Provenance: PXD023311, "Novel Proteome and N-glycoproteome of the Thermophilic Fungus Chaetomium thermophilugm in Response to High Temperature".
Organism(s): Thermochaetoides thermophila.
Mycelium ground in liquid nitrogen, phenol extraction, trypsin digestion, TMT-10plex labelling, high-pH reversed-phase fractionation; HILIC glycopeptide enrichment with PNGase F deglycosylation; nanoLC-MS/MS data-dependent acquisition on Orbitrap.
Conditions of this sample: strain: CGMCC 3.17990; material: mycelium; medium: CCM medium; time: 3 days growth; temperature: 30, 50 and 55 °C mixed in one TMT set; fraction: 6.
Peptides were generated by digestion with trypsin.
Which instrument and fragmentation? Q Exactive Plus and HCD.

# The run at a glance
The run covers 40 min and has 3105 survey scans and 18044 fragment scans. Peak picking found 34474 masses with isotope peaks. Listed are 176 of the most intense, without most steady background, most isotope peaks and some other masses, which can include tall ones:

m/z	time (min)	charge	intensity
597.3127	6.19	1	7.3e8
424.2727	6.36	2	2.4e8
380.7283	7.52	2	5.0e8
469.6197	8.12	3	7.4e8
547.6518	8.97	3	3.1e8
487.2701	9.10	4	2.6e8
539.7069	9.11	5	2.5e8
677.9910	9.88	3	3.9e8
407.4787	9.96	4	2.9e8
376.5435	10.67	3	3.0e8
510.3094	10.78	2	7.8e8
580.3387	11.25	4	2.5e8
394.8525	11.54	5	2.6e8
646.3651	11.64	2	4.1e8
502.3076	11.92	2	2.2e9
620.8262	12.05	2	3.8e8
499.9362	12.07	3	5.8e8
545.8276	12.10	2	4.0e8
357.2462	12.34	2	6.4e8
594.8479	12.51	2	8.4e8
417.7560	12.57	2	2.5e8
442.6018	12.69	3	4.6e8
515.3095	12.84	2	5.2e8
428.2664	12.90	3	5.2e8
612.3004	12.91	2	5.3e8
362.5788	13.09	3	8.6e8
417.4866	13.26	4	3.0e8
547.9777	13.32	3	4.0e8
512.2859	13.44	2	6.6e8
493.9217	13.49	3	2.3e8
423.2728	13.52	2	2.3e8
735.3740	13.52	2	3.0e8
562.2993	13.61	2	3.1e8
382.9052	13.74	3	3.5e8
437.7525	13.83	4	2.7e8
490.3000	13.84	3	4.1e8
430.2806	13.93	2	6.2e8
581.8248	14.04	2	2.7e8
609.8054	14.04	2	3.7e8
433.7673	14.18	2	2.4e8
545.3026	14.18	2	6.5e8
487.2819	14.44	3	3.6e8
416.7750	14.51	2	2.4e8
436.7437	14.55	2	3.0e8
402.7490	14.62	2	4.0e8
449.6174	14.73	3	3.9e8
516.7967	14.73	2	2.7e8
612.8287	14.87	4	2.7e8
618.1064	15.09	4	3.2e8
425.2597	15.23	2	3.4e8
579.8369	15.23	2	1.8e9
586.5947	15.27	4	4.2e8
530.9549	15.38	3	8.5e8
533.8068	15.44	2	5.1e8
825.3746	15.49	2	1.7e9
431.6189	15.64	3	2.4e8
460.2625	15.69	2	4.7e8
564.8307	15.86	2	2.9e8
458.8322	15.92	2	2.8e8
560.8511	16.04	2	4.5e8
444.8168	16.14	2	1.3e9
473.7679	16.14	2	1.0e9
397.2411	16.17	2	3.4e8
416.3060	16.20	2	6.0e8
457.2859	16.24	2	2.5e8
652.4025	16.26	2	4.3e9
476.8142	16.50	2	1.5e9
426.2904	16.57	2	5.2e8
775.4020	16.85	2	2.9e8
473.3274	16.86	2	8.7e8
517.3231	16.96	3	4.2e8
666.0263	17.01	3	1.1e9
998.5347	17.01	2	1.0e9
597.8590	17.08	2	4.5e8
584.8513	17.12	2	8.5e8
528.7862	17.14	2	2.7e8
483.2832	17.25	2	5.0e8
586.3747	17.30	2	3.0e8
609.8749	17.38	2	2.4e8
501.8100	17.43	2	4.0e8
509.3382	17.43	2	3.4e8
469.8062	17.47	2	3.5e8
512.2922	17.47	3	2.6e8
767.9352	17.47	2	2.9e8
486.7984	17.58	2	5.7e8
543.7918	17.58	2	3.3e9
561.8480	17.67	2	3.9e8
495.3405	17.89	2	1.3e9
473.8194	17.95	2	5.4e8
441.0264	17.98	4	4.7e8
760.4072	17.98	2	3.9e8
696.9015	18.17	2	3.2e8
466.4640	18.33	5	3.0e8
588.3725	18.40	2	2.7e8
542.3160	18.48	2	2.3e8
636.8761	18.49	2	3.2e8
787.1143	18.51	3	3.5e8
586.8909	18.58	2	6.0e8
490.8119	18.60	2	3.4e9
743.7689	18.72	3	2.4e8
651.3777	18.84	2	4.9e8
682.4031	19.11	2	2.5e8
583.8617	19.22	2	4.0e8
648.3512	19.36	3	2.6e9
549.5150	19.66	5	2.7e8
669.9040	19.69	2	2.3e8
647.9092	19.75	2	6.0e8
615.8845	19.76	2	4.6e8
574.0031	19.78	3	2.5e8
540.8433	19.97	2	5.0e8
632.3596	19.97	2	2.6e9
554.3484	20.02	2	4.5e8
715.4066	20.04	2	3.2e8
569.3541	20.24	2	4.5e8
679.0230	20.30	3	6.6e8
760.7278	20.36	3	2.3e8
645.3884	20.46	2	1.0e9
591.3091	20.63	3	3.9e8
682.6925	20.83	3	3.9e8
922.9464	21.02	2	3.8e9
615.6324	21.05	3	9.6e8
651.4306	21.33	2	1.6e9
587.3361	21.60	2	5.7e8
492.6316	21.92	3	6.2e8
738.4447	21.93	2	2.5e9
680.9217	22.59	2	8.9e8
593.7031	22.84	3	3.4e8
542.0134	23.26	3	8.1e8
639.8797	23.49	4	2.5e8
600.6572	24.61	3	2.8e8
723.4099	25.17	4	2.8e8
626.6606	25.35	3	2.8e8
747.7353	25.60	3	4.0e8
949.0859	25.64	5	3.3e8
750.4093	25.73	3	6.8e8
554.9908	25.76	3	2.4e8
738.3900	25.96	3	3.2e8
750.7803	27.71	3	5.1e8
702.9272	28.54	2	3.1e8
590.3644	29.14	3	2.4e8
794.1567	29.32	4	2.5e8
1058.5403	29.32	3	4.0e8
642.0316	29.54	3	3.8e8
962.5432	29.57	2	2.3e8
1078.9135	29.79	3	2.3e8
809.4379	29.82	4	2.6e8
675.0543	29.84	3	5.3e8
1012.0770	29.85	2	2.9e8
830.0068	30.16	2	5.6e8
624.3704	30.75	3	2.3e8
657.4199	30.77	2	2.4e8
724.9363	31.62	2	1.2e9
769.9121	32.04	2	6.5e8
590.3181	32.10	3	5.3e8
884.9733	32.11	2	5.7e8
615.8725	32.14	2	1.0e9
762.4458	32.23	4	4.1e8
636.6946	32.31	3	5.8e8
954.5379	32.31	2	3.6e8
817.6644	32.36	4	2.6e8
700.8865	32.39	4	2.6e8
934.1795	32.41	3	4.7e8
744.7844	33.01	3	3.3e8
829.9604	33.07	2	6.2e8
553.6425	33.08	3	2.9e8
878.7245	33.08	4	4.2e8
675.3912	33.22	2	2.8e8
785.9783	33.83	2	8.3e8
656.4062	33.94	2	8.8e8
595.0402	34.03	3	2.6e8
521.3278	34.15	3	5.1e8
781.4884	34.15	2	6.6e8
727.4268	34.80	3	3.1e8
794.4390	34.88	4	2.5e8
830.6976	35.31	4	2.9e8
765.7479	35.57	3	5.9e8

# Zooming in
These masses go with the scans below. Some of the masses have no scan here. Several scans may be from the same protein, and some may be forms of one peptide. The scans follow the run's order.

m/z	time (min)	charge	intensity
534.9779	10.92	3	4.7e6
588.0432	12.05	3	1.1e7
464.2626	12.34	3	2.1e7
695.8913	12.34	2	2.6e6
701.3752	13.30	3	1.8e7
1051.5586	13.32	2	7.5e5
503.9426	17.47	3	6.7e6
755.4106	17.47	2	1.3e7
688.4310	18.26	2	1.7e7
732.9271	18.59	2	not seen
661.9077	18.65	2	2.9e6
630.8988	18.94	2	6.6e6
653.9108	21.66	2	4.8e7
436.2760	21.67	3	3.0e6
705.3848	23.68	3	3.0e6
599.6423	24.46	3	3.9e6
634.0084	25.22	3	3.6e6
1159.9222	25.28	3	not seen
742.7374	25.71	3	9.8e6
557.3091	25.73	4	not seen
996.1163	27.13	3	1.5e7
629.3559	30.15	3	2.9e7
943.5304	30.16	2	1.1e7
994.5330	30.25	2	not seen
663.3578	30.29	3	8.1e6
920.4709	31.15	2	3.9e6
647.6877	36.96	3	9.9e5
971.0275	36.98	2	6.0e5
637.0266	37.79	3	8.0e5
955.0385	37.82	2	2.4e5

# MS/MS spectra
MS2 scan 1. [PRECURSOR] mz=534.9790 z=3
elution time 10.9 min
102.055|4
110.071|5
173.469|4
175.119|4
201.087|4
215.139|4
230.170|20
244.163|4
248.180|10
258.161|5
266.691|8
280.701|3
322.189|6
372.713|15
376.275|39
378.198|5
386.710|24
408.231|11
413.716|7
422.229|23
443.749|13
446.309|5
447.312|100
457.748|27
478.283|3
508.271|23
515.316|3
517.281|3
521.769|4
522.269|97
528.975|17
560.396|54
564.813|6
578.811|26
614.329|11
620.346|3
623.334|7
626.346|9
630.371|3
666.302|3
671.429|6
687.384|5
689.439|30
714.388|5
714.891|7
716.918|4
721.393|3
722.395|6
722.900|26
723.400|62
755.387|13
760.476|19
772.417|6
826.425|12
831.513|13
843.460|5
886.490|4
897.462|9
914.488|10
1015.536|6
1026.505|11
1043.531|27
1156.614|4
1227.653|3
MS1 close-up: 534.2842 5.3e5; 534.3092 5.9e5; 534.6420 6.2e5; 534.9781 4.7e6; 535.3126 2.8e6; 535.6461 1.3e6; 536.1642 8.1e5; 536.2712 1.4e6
Possible peptides:
1) [TMT6plex]-REQEAAEIAK[TMT6plex] (0.99)
Interpreted peaks: 447.312 = y2, 522.269 = b7(2+), 560.396 = y3, 376.275 = y1, 689.439 = y4, 457.748 = b6(2+), 1043.531 = b7, 578.811 = b8(2+), 386.710 = b4(2+), 422.229 = b5(2+), 230.170 = cleaved tag, 760.476 = y5, 528.975 = precursor-H2O(3+), 755.387 = b4-NH3, 831.513 = y6, 826.425 = b5-NH3, 1026.505 = b7-NH3, 614.329 = b9(2+), 914.488 = b6, 897.462 = b6-NH3, 626.346 = b3-NH3, 413.716 = b5-NH3(2+), 772.417 = b4, 1015.536 = a7, 322.189 = b3(2+), 671.429 = y4-H2O, 378.198 = b4-NH3(2+), 258.161 = b2(2+), 102.055 = imm(E), 201.087 = EA internal, 886.490 = a6, 1156.614 = b8, 1227.653 = b9, 280.701 = y3(2+), 515.316 = b2

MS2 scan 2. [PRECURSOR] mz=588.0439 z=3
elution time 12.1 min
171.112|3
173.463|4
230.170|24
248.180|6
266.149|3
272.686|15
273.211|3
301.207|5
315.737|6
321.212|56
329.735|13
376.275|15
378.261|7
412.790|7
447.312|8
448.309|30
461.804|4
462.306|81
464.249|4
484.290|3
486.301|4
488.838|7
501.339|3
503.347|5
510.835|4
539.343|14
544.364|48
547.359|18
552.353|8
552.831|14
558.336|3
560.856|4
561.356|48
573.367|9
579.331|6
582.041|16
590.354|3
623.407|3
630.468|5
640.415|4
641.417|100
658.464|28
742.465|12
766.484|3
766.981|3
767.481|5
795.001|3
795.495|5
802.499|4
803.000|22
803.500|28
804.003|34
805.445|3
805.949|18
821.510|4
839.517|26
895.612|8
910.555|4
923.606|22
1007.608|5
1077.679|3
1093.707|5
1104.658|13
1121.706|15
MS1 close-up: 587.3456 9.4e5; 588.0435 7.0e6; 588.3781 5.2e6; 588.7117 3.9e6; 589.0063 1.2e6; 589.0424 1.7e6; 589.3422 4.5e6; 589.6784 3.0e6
Possible peptides:
1) [TMT6plex]-AK[TMT6plex]PPAPTPPAK[TMT6plex] (0.99)
Interpreted peaks: 641.417 = y4, 462.306 = b5(2+), 321.212 = y4(2+), 544.364 = y3, 561.356 = b7(2+), 658.464 = b2, 839.517 = y6, 230.170 = cleaved tag, 923.606 = b5, 582.041 = precursor-H2O(3+), 376.275 = y1, 1121.706 = b7, 272.686 = y3(2+), 552.831 = y9(2+), 1104.658 = y9, 329.735 = b2(2+), 742.465 = y5, 447.312 = y2, 895.612 = a5, 552.353 = b7-H2O(2+), 378.261 = b3(2+), 630.468 = a2, 301.207 = b1, 1093.707 = a7, 1007.608 = y8, 464.249 = PPAPT internal, 510.835 = b6(2+), 910.555 = y7, 821.510 = y6-H2O, 623.407 = y4-H2O, 266.149 = PPA internal, 273.211 = a1

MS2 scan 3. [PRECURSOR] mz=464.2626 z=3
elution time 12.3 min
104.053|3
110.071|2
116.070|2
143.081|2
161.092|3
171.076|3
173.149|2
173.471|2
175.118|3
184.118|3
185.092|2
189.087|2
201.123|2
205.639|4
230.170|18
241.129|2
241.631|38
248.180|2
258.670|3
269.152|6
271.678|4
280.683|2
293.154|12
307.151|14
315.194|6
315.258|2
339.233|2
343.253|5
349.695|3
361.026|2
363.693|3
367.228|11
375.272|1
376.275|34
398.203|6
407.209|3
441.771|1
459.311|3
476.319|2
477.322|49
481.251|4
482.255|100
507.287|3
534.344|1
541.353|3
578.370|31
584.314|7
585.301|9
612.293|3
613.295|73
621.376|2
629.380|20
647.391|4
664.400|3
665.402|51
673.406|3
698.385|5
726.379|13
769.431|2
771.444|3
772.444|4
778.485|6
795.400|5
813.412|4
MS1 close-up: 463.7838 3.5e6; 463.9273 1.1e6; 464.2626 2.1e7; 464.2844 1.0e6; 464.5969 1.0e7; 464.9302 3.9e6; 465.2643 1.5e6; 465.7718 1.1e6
Possible peptides:
1) [TMT6plex]-HDMLSTTK[TMT6plex] (0.99)
Interpreted peaks: 482.255 = b2, 613.295 = b3, 665.402 = y4, 477.322 = y2, 241.631 = b2(2+), 376.275 = y1, 578.370 = y3, 230.170 = cleaved tag, 307.151 = b3(2+), 726.379 = b4, 367.228 = b1, 585.301 = a3, 398.203 = b5-H2O(2+), 778.485 = y5, 795.400 = b5-H2O, 698.385 = a4, 647.391 = y4-H2O, 813.412 = b5, 184.118 = b1(2+), 104.053 = imm(M), 363.693 = b4(2+), 171.076 = ST-H2O internal, 161.092 = ST-CO internal, 459.311 = y2-H2O, 407.209 = b5(2+), 339.233 = a1, 110.071 = imm(H), 189.087 = ST internal, 280.683 = y3-H2O(2+), 201.123 = LS internal

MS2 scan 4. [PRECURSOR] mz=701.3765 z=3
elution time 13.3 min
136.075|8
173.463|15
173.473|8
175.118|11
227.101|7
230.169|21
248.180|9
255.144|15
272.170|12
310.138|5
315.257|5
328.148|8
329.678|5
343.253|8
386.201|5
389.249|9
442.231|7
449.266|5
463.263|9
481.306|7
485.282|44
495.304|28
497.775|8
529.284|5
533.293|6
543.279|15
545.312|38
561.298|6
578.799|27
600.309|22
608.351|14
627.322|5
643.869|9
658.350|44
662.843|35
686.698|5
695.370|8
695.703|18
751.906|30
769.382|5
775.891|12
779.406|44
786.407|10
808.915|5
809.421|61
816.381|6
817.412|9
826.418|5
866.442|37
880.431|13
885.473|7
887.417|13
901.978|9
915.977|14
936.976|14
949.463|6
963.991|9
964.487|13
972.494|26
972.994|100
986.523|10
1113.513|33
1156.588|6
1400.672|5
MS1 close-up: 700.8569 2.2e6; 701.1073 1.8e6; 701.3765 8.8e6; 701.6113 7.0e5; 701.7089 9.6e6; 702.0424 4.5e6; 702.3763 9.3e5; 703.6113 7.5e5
Possible peptides:
1) [TMT6plex]-LSDSK[TMT6plex]PEATDDNVPR (0.99)
Interpreted peaks: 809.421 = b11(2+), 779.406 = y12(2+), 485.282 = y4, 545.312 = b3, 866.442 = b12(2+), 1113.513 = y10, 751.906 = b10(2+), 495.304 = b5(2+), 600.309 = y5, 230.169 = cleaved tag, 695.703 = precursor-NH3(3+), 255.144 = y2-NH3, 608.351 = b7(2+), 915.977 = b13(2+), 880.431 = y14(2+), 887.417 = y8, 272.170 = y2, 175.118 = y1, 643.869 = b8(2+), 695.370 = precursor-H2O(3+), 343.253 = b1, 227.101 = PE internal, 816.381 = y7, 315.257 = a1

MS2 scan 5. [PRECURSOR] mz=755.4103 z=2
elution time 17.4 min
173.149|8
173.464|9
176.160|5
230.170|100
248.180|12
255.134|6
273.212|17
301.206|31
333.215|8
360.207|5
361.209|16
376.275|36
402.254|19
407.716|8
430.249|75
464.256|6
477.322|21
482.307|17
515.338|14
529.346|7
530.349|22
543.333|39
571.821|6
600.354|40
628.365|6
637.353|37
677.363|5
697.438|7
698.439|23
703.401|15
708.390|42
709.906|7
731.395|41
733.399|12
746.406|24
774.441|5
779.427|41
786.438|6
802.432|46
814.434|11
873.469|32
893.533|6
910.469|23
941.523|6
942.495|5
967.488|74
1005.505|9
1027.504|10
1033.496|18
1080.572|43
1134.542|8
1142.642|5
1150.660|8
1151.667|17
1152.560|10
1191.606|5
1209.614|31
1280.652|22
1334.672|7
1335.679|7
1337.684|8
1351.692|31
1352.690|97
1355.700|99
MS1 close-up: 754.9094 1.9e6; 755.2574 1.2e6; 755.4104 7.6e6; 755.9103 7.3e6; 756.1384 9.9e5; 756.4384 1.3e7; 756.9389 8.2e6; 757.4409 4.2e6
Possible peptides:
1) [TMT6plex]-AELGMAAC[Carbamidomethyl]TK[TMT6plex] (0.99)
Interpreted peaks: 230.170 = cleaved tag, 430.249 = b2, 967.488 = y7, 802.432 = b6, 1080.572 = y8, 708.390 = y4, 731.395 = b5, 779.427 = y5, 600.354 = b4, 543.333 = b3, 637.353 = y3, 376.275 = y1, 873.469 = b7, 301.206 = b1, 1209.614 = y9, 746.406 = precursor-H2O(2+), 910.469 = y6, 477.322 = y2, 402.254 = a2, 1033.496 = b8, 273.212 = a1, 703.401 = a5, 515.338 = a3, 1005.505 = a8, 1134.542 = b9, 774.441 = a6, 1191.606 = y9-H2O

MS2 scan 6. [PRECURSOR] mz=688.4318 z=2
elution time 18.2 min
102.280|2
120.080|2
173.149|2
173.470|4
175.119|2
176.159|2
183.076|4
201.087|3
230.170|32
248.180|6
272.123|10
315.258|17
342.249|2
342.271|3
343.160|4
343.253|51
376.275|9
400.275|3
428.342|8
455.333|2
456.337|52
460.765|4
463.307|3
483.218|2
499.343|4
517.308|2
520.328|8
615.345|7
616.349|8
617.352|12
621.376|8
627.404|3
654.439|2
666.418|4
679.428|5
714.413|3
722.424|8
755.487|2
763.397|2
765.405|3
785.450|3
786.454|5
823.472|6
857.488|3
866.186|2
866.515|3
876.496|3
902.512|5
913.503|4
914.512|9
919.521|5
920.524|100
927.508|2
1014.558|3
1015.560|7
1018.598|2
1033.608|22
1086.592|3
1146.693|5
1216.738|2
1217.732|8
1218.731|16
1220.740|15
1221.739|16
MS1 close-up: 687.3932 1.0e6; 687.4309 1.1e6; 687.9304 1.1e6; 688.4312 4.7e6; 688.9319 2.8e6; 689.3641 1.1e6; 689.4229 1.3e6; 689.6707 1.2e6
Possible peptides:
1) [TMT6plex]-IIPTTTGSK[TMT6plex] (0.99)
Interpreted peaks: 920.524 = y7, 456.337 = b2, 343.253 = b1, 230.170 = cleaved tag, 1033.608 = y8, 315.258 = a1, 376.275 = y1, 722.424 = y5, 520.328 = y3, 428.342 = a2, 621.376 = y4, 823.472 = y6, 679.428 = precursor-H2O(2+), 902.512 = y7-H2O, 460.765 = y7(2+), 463.307 = y2, 517.308 = y8(2+), 654.439 = b4, 755.487 = b5

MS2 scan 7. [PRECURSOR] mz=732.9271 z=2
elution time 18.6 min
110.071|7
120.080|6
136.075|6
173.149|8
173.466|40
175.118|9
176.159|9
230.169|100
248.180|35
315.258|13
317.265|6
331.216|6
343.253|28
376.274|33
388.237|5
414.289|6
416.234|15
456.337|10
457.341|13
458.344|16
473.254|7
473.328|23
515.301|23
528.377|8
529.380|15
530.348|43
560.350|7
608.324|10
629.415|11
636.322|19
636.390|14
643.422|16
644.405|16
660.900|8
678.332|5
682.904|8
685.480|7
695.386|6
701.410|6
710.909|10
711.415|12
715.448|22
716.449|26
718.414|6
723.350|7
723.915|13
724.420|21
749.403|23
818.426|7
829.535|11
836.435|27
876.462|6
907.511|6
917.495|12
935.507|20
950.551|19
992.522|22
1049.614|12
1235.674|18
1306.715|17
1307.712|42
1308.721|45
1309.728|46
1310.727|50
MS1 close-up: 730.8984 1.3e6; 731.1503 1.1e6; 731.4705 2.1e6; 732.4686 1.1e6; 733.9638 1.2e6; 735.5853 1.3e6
Possible peptides:
1) [TMT6plex]-GEGYISVGPK[TMT6plex] (0.99)
Interpreted peaks: 230.169 = cleaved tag, 530.348 = y3, 376.274 = y1, 836.435 = b6, 716.449 = y5, 473.328 = y2, 749.403 = b5, 992.522 = b8, 724.420 = precursor-NH3(2+), 935.507 = b7, 636.322 = b4, 416.234 = b2, 723.915 = precursor-H2O(2+), 1049.614 = y8, 917.495 = b7-H2O, 829.535 = y6, 629.415 = y4, 608.324 = a4, 818.426 = b6-H2O, 473.254 = b3, 907.511 = a7, 136.075 = imm(Y), 388.237 = a2

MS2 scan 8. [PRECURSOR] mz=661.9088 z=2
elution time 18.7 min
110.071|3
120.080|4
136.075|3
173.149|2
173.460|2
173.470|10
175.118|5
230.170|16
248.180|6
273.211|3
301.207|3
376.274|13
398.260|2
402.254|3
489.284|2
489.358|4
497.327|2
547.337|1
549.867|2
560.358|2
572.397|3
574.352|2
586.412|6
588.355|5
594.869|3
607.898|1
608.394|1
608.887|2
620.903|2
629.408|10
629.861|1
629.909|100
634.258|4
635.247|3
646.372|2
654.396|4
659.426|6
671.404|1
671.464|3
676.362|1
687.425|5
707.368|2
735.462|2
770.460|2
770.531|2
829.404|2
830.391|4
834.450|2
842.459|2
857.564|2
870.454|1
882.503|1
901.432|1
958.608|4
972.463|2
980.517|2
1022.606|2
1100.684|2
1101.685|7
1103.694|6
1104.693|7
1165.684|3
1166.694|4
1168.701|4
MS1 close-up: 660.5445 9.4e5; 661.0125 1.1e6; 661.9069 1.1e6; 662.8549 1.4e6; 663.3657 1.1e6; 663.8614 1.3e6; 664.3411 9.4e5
Possible peptides:
1) [TMT6plex]-ATSVVM[Oxidation]LK[TMT6plex] (0.90)
Interpreted peaks: 629.909 = precursor-CH4SO(2+), 230.170 = cleaved tag, 376.274 = y1, 659.426 = a5, 687.425 = b5, 588.355 = b4, 489.358 = y2, 958.608 = y7-CH4SO, 572.397 = y3-CH4SO, 671.464 = y4-CH4SO, 301.207 = b1, 273.211 = a1, 402.254 = b2, 489.284 = b3, 560.358 = a4, 770.460 = b6-CH4SO, 1022.606 = y7, 857.564 = y6-CH4SO, 735.462 = y4, 770.531 = y5-CH4SO, 834.450 = b6

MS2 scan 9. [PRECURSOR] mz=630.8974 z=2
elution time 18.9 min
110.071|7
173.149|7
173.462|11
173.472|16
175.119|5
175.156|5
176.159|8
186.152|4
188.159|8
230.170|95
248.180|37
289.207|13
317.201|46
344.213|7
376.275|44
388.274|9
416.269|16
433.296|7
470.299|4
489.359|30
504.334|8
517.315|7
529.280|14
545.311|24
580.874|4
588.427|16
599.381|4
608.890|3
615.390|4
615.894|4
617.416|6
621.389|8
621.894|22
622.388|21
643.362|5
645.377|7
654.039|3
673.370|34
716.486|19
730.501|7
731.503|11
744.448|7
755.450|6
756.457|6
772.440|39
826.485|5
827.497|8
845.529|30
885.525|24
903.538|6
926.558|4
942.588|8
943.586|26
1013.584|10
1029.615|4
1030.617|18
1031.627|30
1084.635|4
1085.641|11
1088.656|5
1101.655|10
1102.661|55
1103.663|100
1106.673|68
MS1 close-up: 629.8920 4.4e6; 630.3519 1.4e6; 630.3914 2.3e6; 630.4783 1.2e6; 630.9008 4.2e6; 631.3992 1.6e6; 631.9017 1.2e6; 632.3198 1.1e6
Possible peptides:
1) [TMT6plex]-SVEQVLK[TMT6plex] (0.99)
Interpreted peaks: 230.170 = cleaved tag, 317.201 = b1, 376.275 = y1, 772.440 = b5, 673.370 = b4, 489.359 = y2, 845.529 = y5, 545.311 = b3, 885.525 = b6, 621.894 = precursor-H2O(2+), 622.388 = precursor-NH3(2+), 716.486 = y4, 416.269 = b2, 588.427 = y3, 289.207 = a1, 388.274 = a2, 744.448 = a5, 517.315 = a3, 645.377 = a4

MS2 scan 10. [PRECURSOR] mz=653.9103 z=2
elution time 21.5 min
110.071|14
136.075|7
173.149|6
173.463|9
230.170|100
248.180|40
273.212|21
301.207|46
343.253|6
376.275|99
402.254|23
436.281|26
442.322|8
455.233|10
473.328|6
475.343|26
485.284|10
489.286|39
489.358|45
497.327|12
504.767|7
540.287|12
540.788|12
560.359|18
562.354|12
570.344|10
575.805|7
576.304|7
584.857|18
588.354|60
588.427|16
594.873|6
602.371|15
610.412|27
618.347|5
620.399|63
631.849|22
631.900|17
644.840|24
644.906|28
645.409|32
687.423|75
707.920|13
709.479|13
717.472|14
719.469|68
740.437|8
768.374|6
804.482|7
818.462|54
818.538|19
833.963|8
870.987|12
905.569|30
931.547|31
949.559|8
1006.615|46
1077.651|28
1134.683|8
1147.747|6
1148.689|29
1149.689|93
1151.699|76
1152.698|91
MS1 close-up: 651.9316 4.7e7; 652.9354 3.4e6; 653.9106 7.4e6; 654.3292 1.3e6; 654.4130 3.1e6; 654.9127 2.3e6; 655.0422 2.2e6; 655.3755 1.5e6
Relative to scan 8, the neutral mass is about 16.00 Da lighter. The peaks in common include that scan's b1, b2, b3, b4, b5, y1 and y2. Moved by the same mass: scan 8's b6 to 818.462, y4 to 719.469, y7 to 1006.615.
Possible peptides:
1) [TMT6plex]-ATSVVMLK[TMT6plex] (0.99)
Interpreted peaks: 230.170 = cleaved tag, 376.275 = y1, 687.423 = b5, 719.469 = y4, 620.399 = y3, 588.354 = b4, 818.462 = b6, 1006.615 = y7, 301.207 = b1, 489.358 = y2, 489.286 = b3, 645.409 = precursor-H2O(2+) M+1, 931.547 = b7, 905.569 = y6, 644.906 = precursor-H2O(2+), 402.254 = b2, 273.212 = a1, 818.538 = y5, 560.359 = a4, 570.344 = b4-H2O

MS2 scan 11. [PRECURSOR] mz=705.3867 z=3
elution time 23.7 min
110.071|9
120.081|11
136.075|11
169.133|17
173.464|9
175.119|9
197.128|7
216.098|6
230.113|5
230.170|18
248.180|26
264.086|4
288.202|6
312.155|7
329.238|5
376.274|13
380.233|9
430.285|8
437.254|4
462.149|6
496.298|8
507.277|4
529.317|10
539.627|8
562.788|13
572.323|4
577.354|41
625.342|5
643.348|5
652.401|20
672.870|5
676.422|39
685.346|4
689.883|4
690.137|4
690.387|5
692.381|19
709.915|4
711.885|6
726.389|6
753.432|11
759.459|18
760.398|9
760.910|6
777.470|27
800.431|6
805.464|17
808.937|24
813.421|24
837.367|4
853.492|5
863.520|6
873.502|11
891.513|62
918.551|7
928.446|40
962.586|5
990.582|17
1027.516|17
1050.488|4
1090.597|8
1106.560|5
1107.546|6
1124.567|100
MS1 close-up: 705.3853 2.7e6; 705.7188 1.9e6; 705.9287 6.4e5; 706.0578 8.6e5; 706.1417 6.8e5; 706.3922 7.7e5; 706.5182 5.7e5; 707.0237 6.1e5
Possible peptides:
1) [TMT6plex]-SLFVTNVPVDSTEAHLR (0.99)
Interpreted peaks: 1124.567 = y10, 891.513 = b6, 577.354 = b3, 928.446 = y8, 676.422 = b4, 777.470 = b5, 813.421 = y7, 230.170 = cleaved tag, 759.459 = b5-H2O, 1027.516 = y9, 169.133 = VP-CO internal, 990.582 = b7, 562.788 = y10(2+), 873.502 = b6-H2O, 120.081 = imm(F), 760.398 = y14-H2O(2+), 175.119 = y1, 110.071 = imm(H), 430.285 = b2, 496.298 = y4, 197.128 = VP internal, 312.155 = PVD internal, 1107.546 = y10-NH3, 216.098 = TN internal, 726.389 = y6, 288.202 = y2, 863.520 = a6, 1106.560 = y10-H2O, 625.342 = y5, 962.586 = a7

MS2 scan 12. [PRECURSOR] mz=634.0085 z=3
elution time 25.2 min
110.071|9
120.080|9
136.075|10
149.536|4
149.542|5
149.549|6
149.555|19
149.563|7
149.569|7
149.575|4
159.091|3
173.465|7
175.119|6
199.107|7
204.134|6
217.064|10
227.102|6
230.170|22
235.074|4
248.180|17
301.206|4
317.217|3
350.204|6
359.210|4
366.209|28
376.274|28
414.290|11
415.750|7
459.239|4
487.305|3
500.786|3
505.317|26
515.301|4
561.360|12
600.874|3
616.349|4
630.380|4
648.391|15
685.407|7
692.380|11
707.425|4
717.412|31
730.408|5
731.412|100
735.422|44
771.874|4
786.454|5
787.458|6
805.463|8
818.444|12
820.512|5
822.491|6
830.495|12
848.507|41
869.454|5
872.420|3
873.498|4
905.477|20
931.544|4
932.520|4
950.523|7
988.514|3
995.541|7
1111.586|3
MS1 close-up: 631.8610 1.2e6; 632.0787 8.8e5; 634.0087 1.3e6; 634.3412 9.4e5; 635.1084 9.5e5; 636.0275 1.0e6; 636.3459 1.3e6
Possible peptides:
1) [TMT6plex]-AIFSSLM[Oxidation]SSPEEK[TMT6plex] (0.99)
Interpreted peaks: 731.412 = y4, 735.422 = b5, 848.507 = b6, 717.412 = b5-H2O, 376.274 = y1, 366.209 = y4(2+), 505.317 = y2, 230.170 = cleaved tag, 905.477 = y6, 648.391 = b4, 818.444 = y5, 561.360 = b3, 830.495 = b6-H2O, 414.290 = b2, 217.064 = M[Oxidation]S-H2O internal, 120.080 = imm(F), 199.107 = PE-CO internal, 995.541 = b7, 227.102 = PE internal, 820.512 = a6, 630.380 = b4-H2O, 235.074 = M[Oxidation]S internal, 931.544 = b7-CH4SO, 616.349 = y3-H2O, 301.206 = b1, 707.425 = a5, 988.514 = y7-CH4SO, 487.305 = y2-H2O

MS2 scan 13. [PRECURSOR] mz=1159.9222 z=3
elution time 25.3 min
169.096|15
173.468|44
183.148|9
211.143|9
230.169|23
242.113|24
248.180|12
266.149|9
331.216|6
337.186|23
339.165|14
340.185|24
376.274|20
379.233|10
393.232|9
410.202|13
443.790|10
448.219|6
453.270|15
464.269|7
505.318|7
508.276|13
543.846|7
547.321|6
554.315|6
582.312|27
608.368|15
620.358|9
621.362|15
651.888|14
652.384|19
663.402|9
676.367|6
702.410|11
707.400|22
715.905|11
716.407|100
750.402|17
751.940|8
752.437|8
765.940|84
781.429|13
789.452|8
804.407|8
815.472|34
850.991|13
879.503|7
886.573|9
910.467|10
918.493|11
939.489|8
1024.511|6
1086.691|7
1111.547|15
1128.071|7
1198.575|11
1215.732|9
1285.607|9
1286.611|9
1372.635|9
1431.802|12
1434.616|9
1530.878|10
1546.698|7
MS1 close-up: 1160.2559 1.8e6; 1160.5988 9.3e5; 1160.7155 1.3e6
Possible peptides:
1) [TMT6plex]-K[TMT6plex]LADTVESEVVAGSSSSSSSSNEEFEK[TMT6plex] (0.99)
Interpreted peaks: 716.407 = b9(2+), 765.940 = b10(2+), 815.472 = b11(2+), 230.169 = cleaved tag, 707.400 = b9-H2O(2+), 376.274 = y1, 652.384 = y3, 608.368 = b7(2+), 1111.547 = y7, 651.888 = b8(2+), 850.991 = b12(2+), 781.429 = y4, 1431.802 = b9, 1198.575 = y8, 443.790 = b4(2+), 1530.878 = b10, 910.467 = y5, 1286.611 = y9 M+1, 1372.635 = y10, 886.573 = b4, 1285.607 = y9, 1215.732 = b7, 1546.698 = y12, 543.846 = b6(2+), 1086.691 = b6, 879.503 = b13(2+), 505.318 = y2, 1024.511 = y6

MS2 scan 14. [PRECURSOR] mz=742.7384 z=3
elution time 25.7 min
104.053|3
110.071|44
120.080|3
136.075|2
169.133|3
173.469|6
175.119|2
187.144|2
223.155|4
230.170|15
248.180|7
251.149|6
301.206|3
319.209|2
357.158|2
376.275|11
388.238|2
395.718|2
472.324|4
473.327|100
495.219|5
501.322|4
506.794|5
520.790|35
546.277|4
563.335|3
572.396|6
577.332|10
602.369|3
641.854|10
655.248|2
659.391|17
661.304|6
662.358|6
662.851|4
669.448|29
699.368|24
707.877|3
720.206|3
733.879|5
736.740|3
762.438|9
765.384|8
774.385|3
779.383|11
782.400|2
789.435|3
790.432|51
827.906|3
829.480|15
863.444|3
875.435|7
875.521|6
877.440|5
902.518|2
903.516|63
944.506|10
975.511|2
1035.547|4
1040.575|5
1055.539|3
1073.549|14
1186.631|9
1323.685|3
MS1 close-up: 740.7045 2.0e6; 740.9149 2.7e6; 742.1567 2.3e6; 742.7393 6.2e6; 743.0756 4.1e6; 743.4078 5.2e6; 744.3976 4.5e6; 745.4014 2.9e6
Possible peptides:
1) [TMT6plex]-ASITGMIHLEDC[Carbamidomethyl]PVPK[TMT6plex] (0.99)
Interpreted peaks: 473.327 = y2, 903.516 = b7, 790.432 = b6, 110.071 = imm(H), 520.790 = b8(2+), 669.448 = y4, 699.368 = b11(2+), 659.391 = b5, 829.480 = y5, 230.170 = cleaved tag, 1073.549 = y7, 779.383 = b12(2+), 376.275 = y1, 577.332 = b9(2+), 641.854 = b10(2+), 944.506 = y6, 762.438 = a6, 1186.631 = y8, 251.149 = IH internal, 572.396 = y3, 875.521 = a7, 1040.575 = b8, 877.440 = b14(2+), 495.219 = HLED internal, 223.155 = IH-CO internal, 501.322 = b3, 602.369 = b4, 736.740 = precursor-H2O(3+), 827.906 = b13(2+), 1055.539 = y7-H2O, 301.206 = b1, 863.444 = y13(2+), 104.053 = imm(M), 1323.685 = y9, 388.238 = b2, 357.158 = C[Carbamidomethyl]PV internal

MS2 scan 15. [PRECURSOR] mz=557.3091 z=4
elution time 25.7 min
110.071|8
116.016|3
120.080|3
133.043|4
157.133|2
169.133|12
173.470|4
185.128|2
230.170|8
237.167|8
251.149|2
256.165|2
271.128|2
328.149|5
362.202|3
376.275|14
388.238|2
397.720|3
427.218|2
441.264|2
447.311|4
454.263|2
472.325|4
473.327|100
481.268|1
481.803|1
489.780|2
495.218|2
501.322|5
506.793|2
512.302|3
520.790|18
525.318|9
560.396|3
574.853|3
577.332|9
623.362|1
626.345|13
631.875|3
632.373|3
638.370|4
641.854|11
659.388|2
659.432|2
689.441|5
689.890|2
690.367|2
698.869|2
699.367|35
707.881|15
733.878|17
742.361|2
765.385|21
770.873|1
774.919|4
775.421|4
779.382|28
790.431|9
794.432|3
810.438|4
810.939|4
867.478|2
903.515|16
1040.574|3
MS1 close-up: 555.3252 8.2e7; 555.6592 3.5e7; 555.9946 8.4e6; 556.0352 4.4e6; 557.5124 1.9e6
The same neutral mass as scan 14, at another charge and at about the same time. The peaks in common include that scan's b8, b8(2+), b9(2+), b10(2+), b11(2+), b12(2+), y1 and y2.
Possible peptides:
1) [TMT6plex]-ASITGMIHLEDC[Carbamidomethyl]PVPK[TMT6plex] (0.90)
Interpreted peaks: 473.327 = y2, 699.367 = b11(2+), 779.382 = b12(2+), 520.790 = b8(2+), 903.515 = b7, 376.275 = y1, 641.854 = b10(2+), 790.431 = b6, 577.332 = b9(2+), 237.167 = y2(2+), 110.071 = imm(H), 230.170 = cleaved tag, 501.322 = b3, 133.043 = imm(C(cam)), 1040.574 = b8, 659.388 = b5, 495.218 = HLED internal, 251.149 = IH internal, 690.367 = b11-H2O(2+), 388.238 = b2

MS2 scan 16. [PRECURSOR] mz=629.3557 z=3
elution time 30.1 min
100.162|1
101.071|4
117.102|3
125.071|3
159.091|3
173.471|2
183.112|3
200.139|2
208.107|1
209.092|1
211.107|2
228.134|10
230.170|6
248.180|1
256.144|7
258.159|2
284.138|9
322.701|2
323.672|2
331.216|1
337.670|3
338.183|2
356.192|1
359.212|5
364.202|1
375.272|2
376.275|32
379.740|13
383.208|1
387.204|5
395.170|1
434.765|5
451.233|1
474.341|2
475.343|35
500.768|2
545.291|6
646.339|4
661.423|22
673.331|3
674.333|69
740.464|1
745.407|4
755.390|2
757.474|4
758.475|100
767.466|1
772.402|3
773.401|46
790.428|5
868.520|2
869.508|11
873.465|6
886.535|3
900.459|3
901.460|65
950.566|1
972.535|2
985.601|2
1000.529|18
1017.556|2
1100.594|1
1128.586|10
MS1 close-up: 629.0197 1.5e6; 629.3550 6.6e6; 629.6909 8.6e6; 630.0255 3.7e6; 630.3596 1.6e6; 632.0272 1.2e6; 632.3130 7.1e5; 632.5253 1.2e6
Possible peptides:
1) [TMT6plex]-EWEVQVQPWVK[TMT6plex] (0.99)
Interpreted peaks: 758.475 = y4, 674.333 = b3, 901.460 = b5, 773.401 = b4, 475.343 = y2, 376.275 = y1, 661.423 = y3, 1000.529 = b6, 379.740 = y4(2+), 869.508 = y5-NH3, 228.134 = VQ internal, 1128.586 = b7, 284.138 = PW internal, 256.144 = PW-CO internal, 873.465 = a5, 545.291 = b2, 230.170 = cleaved tag, 359.212 = b1, 101.071 = imm(Q), 745.407 = a4, 646.339 = a3, 159.091 = imm(W), 886.535 = y5, 985.601 = y6, 972.535 = a6, 755.390 = b4-H2O, 322.701 = y3-NH3(2+), 200.139 = VQ-CO internal, 1100.594 = a7, 331.216 = y3(2+), 383.208 = PWV internal, 356.192 = QVQ internal, 740.464 = y4-H2O

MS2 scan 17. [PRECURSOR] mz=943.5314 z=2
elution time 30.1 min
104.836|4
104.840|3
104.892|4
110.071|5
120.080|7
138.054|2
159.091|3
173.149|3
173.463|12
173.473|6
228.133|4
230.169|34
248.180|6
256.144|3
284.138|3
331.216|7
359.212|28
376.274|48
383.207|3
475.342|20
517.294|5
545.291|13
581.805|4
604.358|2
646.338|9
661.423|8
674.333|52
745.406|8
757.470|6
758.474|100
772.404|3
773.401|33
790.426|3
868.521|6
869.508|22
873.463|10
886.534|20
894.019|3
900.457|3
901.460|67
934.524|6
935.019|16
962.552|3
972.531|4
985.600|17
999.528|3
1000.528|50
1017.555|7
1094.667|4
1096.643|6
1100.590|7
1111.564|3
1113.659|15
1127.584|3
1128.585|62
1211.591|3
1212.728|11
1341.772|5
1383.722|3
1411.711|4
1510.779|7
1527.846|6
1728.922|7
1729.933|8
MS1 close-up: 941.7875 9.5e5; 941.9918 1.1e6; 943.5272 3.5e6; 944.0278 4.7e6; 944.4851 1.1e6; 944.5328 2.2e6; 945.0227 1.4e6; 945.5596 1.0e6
The same neutral mass as scan 16, in a different charge state and at about the same time. Recurring here: that scan's b6, b7, y1, y2, y3, y4, y5 and y6.
Possible peptides:
1) [TMT6plex]-EWEVQVQPWVK[TMT6plex] (0.99)
Interpreted peaks: 758.474 = y4, 901.460 = b5, 1128.585 = b7, 674.333 = b3, 1000.528 = b6, 376.274 = y1, 230.169 = cleaved tag, 773.401 = b4, 359.212 = b1, 869.508 = y5-NH3, 475.342 = y2, 886.534 = y5, 985.600 = y6, 935.019 = precursor-NH3(2+), 1113.659 = y7, 545.291 = b2, 1212.728 = y8, 873.463 = a5, 646.338 = a3, 661.423 = y3, 745.406 = a4, 331.216 = a1, 1100.590 = a7, 1510.779 = b10, 1527.846 = y10, 934.524 = precursor-H2O(2+), 517.294 = a2, 1341.772 = y9, 228.133 = VQ internal, 972.531 = a6, 1411.711 = b9, 256.144 = PW-CO internal, 1383.722 = a9, 284.138 = PW internal, 1111.564 = b7-NH3, 383.207 = PWV internal, 159.091 = imm(W)

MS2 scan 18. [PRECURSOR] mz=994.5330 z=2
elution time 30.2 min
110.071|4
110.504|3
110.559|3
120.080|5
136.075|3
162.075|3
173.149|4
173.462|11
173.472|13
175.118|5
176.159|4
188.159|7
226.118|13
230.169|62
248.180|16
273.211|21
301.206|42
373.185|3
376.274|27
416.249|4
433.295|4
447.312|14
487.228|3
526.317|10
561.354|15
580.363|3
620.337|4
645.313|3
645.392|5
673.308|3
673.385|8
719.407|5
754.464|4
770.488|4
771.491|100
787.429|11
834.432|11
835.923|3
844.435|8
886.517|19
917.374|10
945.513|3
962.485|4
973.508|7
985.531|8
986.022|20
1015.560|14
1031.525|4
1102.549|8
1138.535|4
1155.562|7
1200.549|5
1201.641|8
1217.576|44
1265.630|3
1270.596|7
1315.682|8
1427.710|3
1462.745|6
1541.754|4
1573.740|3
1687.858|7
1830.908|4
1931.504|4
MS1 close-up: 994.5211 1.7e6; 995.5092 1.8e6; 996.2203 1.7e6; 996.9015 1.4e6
Possible peptides:
1) [TMT6plex]-APQFNWEDPLNAK[TMT6plex] (0.99)
Interpreted peaks: 771.491 = y5, 230.169 = cleaved tag, 1217.576 = b8, 301.206 = b1, 376.274 = y1, 273.211 = a1, 986.022 = precursor-NH3(2+), 886.517 = y6, 561.354 = y3, 1015.560 = y7, 447.312 = y2, 226.118 = PQ internal, 787.429 = b5, 526.317 = b3, 844.435 = y12(2+), 1102.549 = b7, 1315.682 = y9, 985.531 = precursor-H2O(2+), 1201.641 = y8, 673.385 = b4, 1687.858 = y12, 973.508 = b6, 1462.745 = y10, 645.392 = a4, 1200.549 = b8-NH3, 120.080 = imm(F), 754.464 = y5-NH3, 1541.754 = b11, 673.308 = PQFNW internal, 487.228 = PQFN internal, 373.185 = PQF internal, 835.923 = y12-NH3(2+), 945.513 = a6, 1427.710 = b10

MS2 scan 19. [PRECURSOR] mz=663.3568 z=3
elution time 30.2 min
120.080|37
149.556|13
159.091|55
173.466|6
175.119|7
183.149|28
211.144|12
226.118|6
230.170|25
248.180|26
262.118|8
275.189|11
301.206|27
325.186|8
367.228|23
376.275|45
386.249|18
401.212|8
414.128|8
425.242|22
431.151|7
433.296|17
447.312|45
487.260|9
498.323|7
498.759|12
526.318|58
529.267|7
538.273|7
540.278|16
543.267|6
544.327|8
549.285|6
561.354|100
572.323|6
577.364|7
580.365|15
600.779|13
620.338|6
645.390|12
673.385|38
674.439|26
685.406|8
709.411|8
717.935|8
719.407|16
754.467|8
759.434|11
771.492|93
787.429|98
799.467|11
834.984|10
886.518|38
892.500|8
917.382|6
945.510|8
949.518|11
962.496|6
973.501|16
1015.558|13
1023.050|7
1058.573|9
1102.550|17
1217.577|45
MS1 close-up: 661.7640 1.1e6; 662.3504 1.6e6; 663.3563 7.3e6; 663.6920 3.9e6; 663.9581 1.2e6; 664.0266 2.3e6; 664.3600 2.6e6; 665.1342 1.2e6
Same neutral mass as scan 18, in a different charge state and at about the same time. Shared peaks include that scan's b7, b8, y1, y2, y3, y5, y6 and y7.
Possible peptides:
1) [TMT6plex]-APQFNWEDPLNAK[TMT6plex] (0.99)
Interpreted peaks: 561.354 = y3, 787.429 = b5, 771.492 = y5, 526.318 = b3, 159.091 = imm(W), 447.312 = y2, 376.275 = y1, 1217.577 = b8, 886.518 = y6, 673.385 = b4, 120.080 = imm(F), 183.149 = PL-CO internal, 301.206 = b1, 674.439 = y4, 230.170 = cleaved tag, 386.249 = y5(2+), 1102.550 = b7, 973.501 = b6, 1015.558 = y7, 645.390 = a4, 211.144 = PL internal, 759.434 = a5, 754.467 = y5-NH3, 945.510 = a6, 544.327 = y3-NH3, 262.118 = FN internal, 325.186 = PLN internal, 498.323 = a3, 226.118 = PQ internal

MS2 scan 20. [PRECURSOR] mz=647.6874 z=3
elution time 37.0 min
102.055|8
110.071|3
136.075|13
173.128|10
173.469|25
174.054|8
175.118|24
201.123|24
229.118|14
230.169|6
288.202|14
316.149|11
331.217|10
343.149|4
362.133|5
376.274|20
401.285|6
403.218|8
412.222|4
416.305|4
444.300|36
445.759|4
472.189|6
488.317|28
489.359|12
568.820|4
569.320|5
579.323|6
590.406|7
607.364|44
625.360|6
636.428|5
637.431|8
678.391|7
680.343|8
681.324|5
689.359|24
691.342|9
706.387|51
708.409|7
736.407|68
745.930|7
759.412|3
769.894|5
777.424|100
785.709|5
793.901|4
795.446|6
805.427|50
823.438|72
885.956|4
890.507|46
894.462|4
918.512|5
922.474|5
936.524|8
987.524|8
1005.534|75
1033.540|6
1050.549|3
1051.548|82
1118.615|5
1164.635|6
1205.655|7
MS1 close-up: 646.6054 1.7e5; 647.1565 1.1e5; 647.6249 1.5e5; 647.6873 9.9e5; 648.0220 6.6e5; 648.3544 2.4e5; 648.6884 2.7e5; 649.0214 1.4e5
Possible peptides:
1) [TMT6plex]-TIYESLDLAW[Dioxidation]SLLR (0.90)
Interpreted peaks: 777.424 = y6, 1051.548 = b7, 1005.534 = y8, 823.438 = b5, 736.407 = b4, 706.387 = y5, 805.427 = b5-H2O, 890.507 = y7, 607.364 = b3, 444.300 = b2, 488.317 = y4, 689.359 = y5-NH3, 175.118 = y1, 201.123 = SL internal, 229.118 = LD internal, 288.202 = y2, 136.075 = imm(Y), 316.149 = SLD internal, 173.128 = SL-CO internal, 331.217 = b1, 936.524 = b6, 102.055 = imm(E), 987.524 = y8-H2O, 708.409 = a4, 1205.655 = y10, 401.285 = y3, 1033.540 = b7-H2O, 230.169 = cleaved tag, 795.446 = a5, 1164.635 = b8, 1118.615 = y9, 918.512 = b6-H2O, 445.759 = y7(2+), 416.305 = a2, 759.412 = y6-H2O

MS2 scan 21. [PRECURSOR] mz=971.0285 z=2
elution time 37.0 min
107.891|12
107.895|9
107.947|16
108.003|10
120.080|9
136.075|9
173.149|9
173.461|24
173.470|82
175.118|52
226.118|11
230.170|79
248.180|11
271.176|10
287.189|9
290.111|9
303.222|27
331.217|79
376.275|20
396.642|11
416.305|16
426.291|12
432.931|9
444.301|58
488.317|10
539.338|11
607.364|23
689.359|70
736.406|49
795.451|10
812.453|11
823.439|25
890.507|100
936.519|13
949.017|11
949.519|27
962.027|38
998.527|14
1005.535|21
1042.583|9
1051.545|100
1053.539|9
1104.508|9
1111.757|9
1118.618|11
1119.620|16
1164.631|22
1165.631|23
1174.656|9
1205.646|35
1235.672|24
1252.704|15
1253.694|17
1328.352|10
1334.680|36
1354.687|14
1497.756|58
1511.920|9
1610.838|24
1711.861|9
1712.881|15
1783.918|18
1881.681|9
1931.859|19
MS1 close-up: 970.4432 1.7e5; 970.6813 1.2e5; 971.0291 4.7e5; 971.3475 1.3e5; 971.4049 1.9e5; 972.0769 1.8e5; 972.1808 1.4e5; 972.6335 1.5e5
The same neutral mass as scan 20, in a different charge state and at about the same time. The peaks in common include scan 20's b7, b8, y1, y4, y7, y8, y9 and y10.
Possible peptides:
1) [TMT6plex]-TIYESLDLAW[Dioxidation]SLLR (0.90)
Interpreted peaks: 1051.545 = b7, 890.507 = y7, 331.217 = b1, 230.170 = cleaved tag, 689.359 = y5-NH3, 1497.756 = y12, 444.301 = b2, 175.118 = y1, 736.406 = b4, 962.027 = precursor-H2O(2+), 1334.680 = y11, 1205.646 = y10, 303.222 = a1, 823.439 = b5, 1610.838 = y13, 1235.672 = b9, 607.364 = b3, 1165.631 = b8 M+1, 1164.631 = b8, 1005.535 = y8, 1119.620 = y9 M+1, 416.305 = a2, 936.519 = b6, 426.291 = b2-H2O, 1118.618 = y9, 271.176 = y2-NH3, 488.317 = y4, 290.111 = AW[Dioxidation] internal, 136.075 = imm(Y)

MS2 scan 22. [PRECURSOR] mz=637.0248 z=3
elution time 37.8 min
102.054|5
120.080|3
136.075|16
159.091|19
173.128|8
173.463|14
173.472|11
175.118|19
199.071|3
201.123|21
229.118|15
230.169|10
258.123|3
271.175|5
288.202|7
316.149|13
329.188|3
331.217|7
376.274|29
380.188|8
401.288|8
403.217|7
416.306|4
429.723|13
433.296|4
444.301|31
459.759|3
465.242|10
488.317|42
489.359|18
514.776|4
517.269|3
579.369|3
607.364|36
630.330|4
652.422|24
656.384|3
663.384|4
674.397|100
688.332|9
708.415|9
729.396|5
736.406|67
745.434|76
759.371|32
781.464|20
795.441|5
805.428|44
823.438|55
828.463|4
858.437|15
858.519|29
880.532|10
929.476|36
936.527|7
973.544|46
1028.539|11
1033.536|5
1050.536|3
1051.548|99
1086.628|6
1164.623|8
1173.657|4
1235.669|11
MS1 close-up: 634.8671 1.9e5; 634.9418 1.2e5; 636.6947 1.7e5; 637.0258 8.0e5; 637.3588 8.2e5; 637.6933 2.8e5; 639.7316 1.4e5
Against scan 20, the neutral mass is about 31.99 Da lighter. Shared peaks include scan 20's b5, b6, b7, b8, y1, y2, y3 and y4. Moved by the same mass: that scan's y5 to 674.397, y6 to 745.434, y7 to 858.519, y8 to 973.544, y9 to 1086.628.
Possible peptides:
1) [TMT6plex]-TIYESLDLAWSLLR (0.99)
Interpreted peaks: 674.397 = y5, 1051.548 = b7, 745.434 = y6, 736.406 = b4, 823.438 = b5, 973.544 = y8, 805.428 = b5-H2O, 488.317 = y4, 607.364 = b3, 444.301 = b2, 858.519 = y7, 201.123 = SL internal, 175.118 = y1, 159.091 = imm(W), 136.075 = imm(Y), 229.118 = LD internal, 316.149 = SLD internal, 1235.669 = b9, 230.169 = cleaved tag, 708.415 = a4, 401.288 = y3, 1164.623 = b8, 173.128 = SL-CO internal, 288.202 = y2, 331.217 = b1, 936.527 = b6, 1086.628 = y9, 795.441 = a5, 271.175 = y2-NH3, 102.054 = imm(E), 1033.536 = b7-H2O, 1173.657 = y10, 416.306 = a2, 329.188 = y5-NH3(2+), 258.123 = AW internal, 579.369 = a3, 656.384 = y5-H2O
Probable second peptide in the scan: [TMT6plex]-AEEEAVAVVEYIK[TMT6plex]/3 at m/z 636.69, with 376.274 = y1, 489.359 = y2, 652.422 = y3, 688.332 = b4, 759.371 = b5, 781.464 = y4, 858.437 = b6, 880.532 = y5, 929.476 = b7, 1028.539 = b8

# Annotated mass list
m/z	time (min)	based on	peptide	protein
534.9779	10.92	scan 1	[TMT6plex]-REQEAAEIAK[TMT6plex]	Uncharacterized protein (G0SDB8)
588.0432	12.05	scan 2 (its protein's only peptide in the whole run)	[TMT6plex]-AK[TMT6plex]PPAPTPPAK[TMT6plex]	Myosin-1 (G0SCX1) (rests on one peptide)
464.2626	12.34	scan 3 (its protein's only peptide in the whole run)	[TMT6plex]-HDMLSTTK[TMT6plex]	L-serine ammonia-lyase (G0SFB8) (rests on one peptide)
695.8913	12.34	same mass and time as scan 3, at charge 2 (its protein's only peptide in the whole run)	[TMT6plex]-HDMLSTTK[TMT6plex]	L-serine ammonia-lyase (G0SFB8) (rests on one peptide)
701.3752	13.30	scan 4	[TMT6plex]-LSDSK[TMT6plex]PEATDDNVPR	BTB domain-containing protein (G0SD17)
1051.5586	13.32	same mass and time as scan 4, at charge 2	[TMT6plex]-LSDSK[TMT6plex]PEATDDNVPR	BTB domain-containing protein (G0SD17)
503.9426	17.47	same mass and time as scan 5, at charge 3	[TMT6plex]-AELGMAAC[Carbamidomethyl]TK[TMT6plex]	H/ACA ribonucleoprotein complex subunit 2 (G0SEE5)
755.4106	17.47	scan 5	[TMT6plex]-AELGMAAC[Carbamidomethyl]TK[TMT6plex]	H/ACA ribonucleoprotein complex subunit 2 (G0SEE5)
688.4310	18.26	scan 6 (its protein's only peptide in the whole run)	[TMT6plex]-IIPTTTGSK[TMT6plex]	Prohibitin (G0SEE1) (rests on one peptide)
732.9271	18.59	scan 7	[TMT6plex]-GEGYISVGPK[TMT6plex]	Mannose-6-phosphate isomerase (G0SA00)
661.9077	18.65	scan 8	[TMT6plex]-ATSVVM[Oxidation]LK[TMT6plex]	H/ACA ribonucleoprotein complex subunit 2 (G0SEE5)
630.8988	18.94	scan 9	[TMT6plex]-SVEQVLK[TMT6plex]	Uncharacterized protein (G0SDB8)
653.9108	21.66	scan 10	[TMT6plex]-ATSVVMLK[TMT6plex]	H/ACA ribonucleoprotein complex subunit 2 (G0SEE5)
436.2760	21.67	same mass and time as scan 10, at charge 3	[TMT6plex]-ATSVVMLK[TMT6plex]	H/ACA ribonucleoprotein complex subunit 2 (G0SEE5)
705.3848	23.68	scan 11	[TMT6plex]-SLFVTNVPVDSTEAHLR	Uncharacterized protein (G0SDB8)
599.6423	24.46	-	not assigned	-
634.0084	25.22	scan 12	[TMT6plex]-AIFSSLM[Oxidation]SSPEEK[TMT6plex]	Mannose-6-phosphate isomerase (G0SA00)
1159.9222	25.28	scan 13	[TMT6plex]-K[TMT6plex]LADTVESEVVAGSSSSSSSSNEEFEK[TMT6plex]	BTB domain-containing protein (G0SD17)
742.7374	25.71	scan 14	[TMT6plex]-ASITGMIHLEDC[Carbamidomethyl]PVPK[TMT6plex]	glutaryl-CoA dehydrogenase (ETF) (G0S2B8)
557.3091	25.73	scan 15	[TMT6plex]-ASITGMIHLEDC[Carbamidomethyl]PVPK[TMT6plex]	glutaryl-CoA dehydrogenase (ETF) (G0S2B8)
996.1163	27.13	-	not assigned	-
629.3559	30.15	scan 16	[TMT6plex]-EWEVQVQPWVK[TMT6plex]	H/ACA ribonucleoprotein complex subunit 2 (G0SEE5)
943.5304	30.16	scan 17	[TMT6plex]-EWEVQVQPWVK[TMT6plex]	H/ACA ribonucleoprotein complex subunit 2 (G0SEE5)
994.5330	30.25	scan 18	[TMT6plex]-APQFNWEDPLNAK[TMT6plex]	glutaryl-CoA dehydrogenase (ETF) (G0S2B8)
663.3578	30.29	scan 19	[TMT6plex]-APQFNWEDPLNAK[TMT6plex]	glutaryl-CoA dehydrogenase (ETF) (G0S2B8)
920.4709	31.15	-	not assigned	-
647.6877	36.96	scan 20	[TMT6plex]-TIYESLDLAW[Dioxidation]SLLR	Vacuolar proton pump subunit B (G0RY39)
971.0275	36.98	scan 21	[TMT6plex]-TIYESLDLAW[Dioxidation]SLLR	Vacuolar proton pump subunit B (G0RY39)
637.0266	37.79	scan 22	[TMT6plex]-TIYESLDLAWSLLR	Vacuolar proton pump subunit B (G0RY39)
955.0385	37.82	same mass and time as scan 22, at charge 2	[TMT6plex]-TIYESLDLAWSLLR	Vacuolar proton pump subunit B (G0RY39)

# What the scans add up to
- Scans 1, 9 and 11: 3 peptides of Uncharacterized protein (CTHT_0051220, G0SDB8, Chaetomium thermophilum). These scans cover residues 50-66, 157-163 and 223-232 of its 322 residues.
- Scans 4 and 13: 2 peptides of BTB domain-containing protein (CTHT_0050450, G0SD17, Chaetomium thermophilum). These scans cover residues 767-781 and 964-990 of its 1169 residues.
- Scans 5, 8, 10, 16 and 17: 3 peptides of H/ACA ribonucleoprotein complex subunit 2 (CTHT_0063460, G0SEE5, Chaetomium thermophilum). These scans cover residues 198-207, 209-216 and 260-270 of its 287 residues.
- Scans 7 and 12: 2 peptides of Mannose-6-phosphate isomerase (CTHT_0040500, G0SA00, Chaetomium thermophilum). These scans cover residues 200-212 and 396-405 of its 455 residues.
- Scans 14, 15, 18 and 19: 2 peptides of glutaryl-CoA dehydrogenase (ETF) (CTHT_0016680, G0S2B8, Chaetomium thermophilum). These scans cover residues 32-44 and 250-265 of its 428 residues.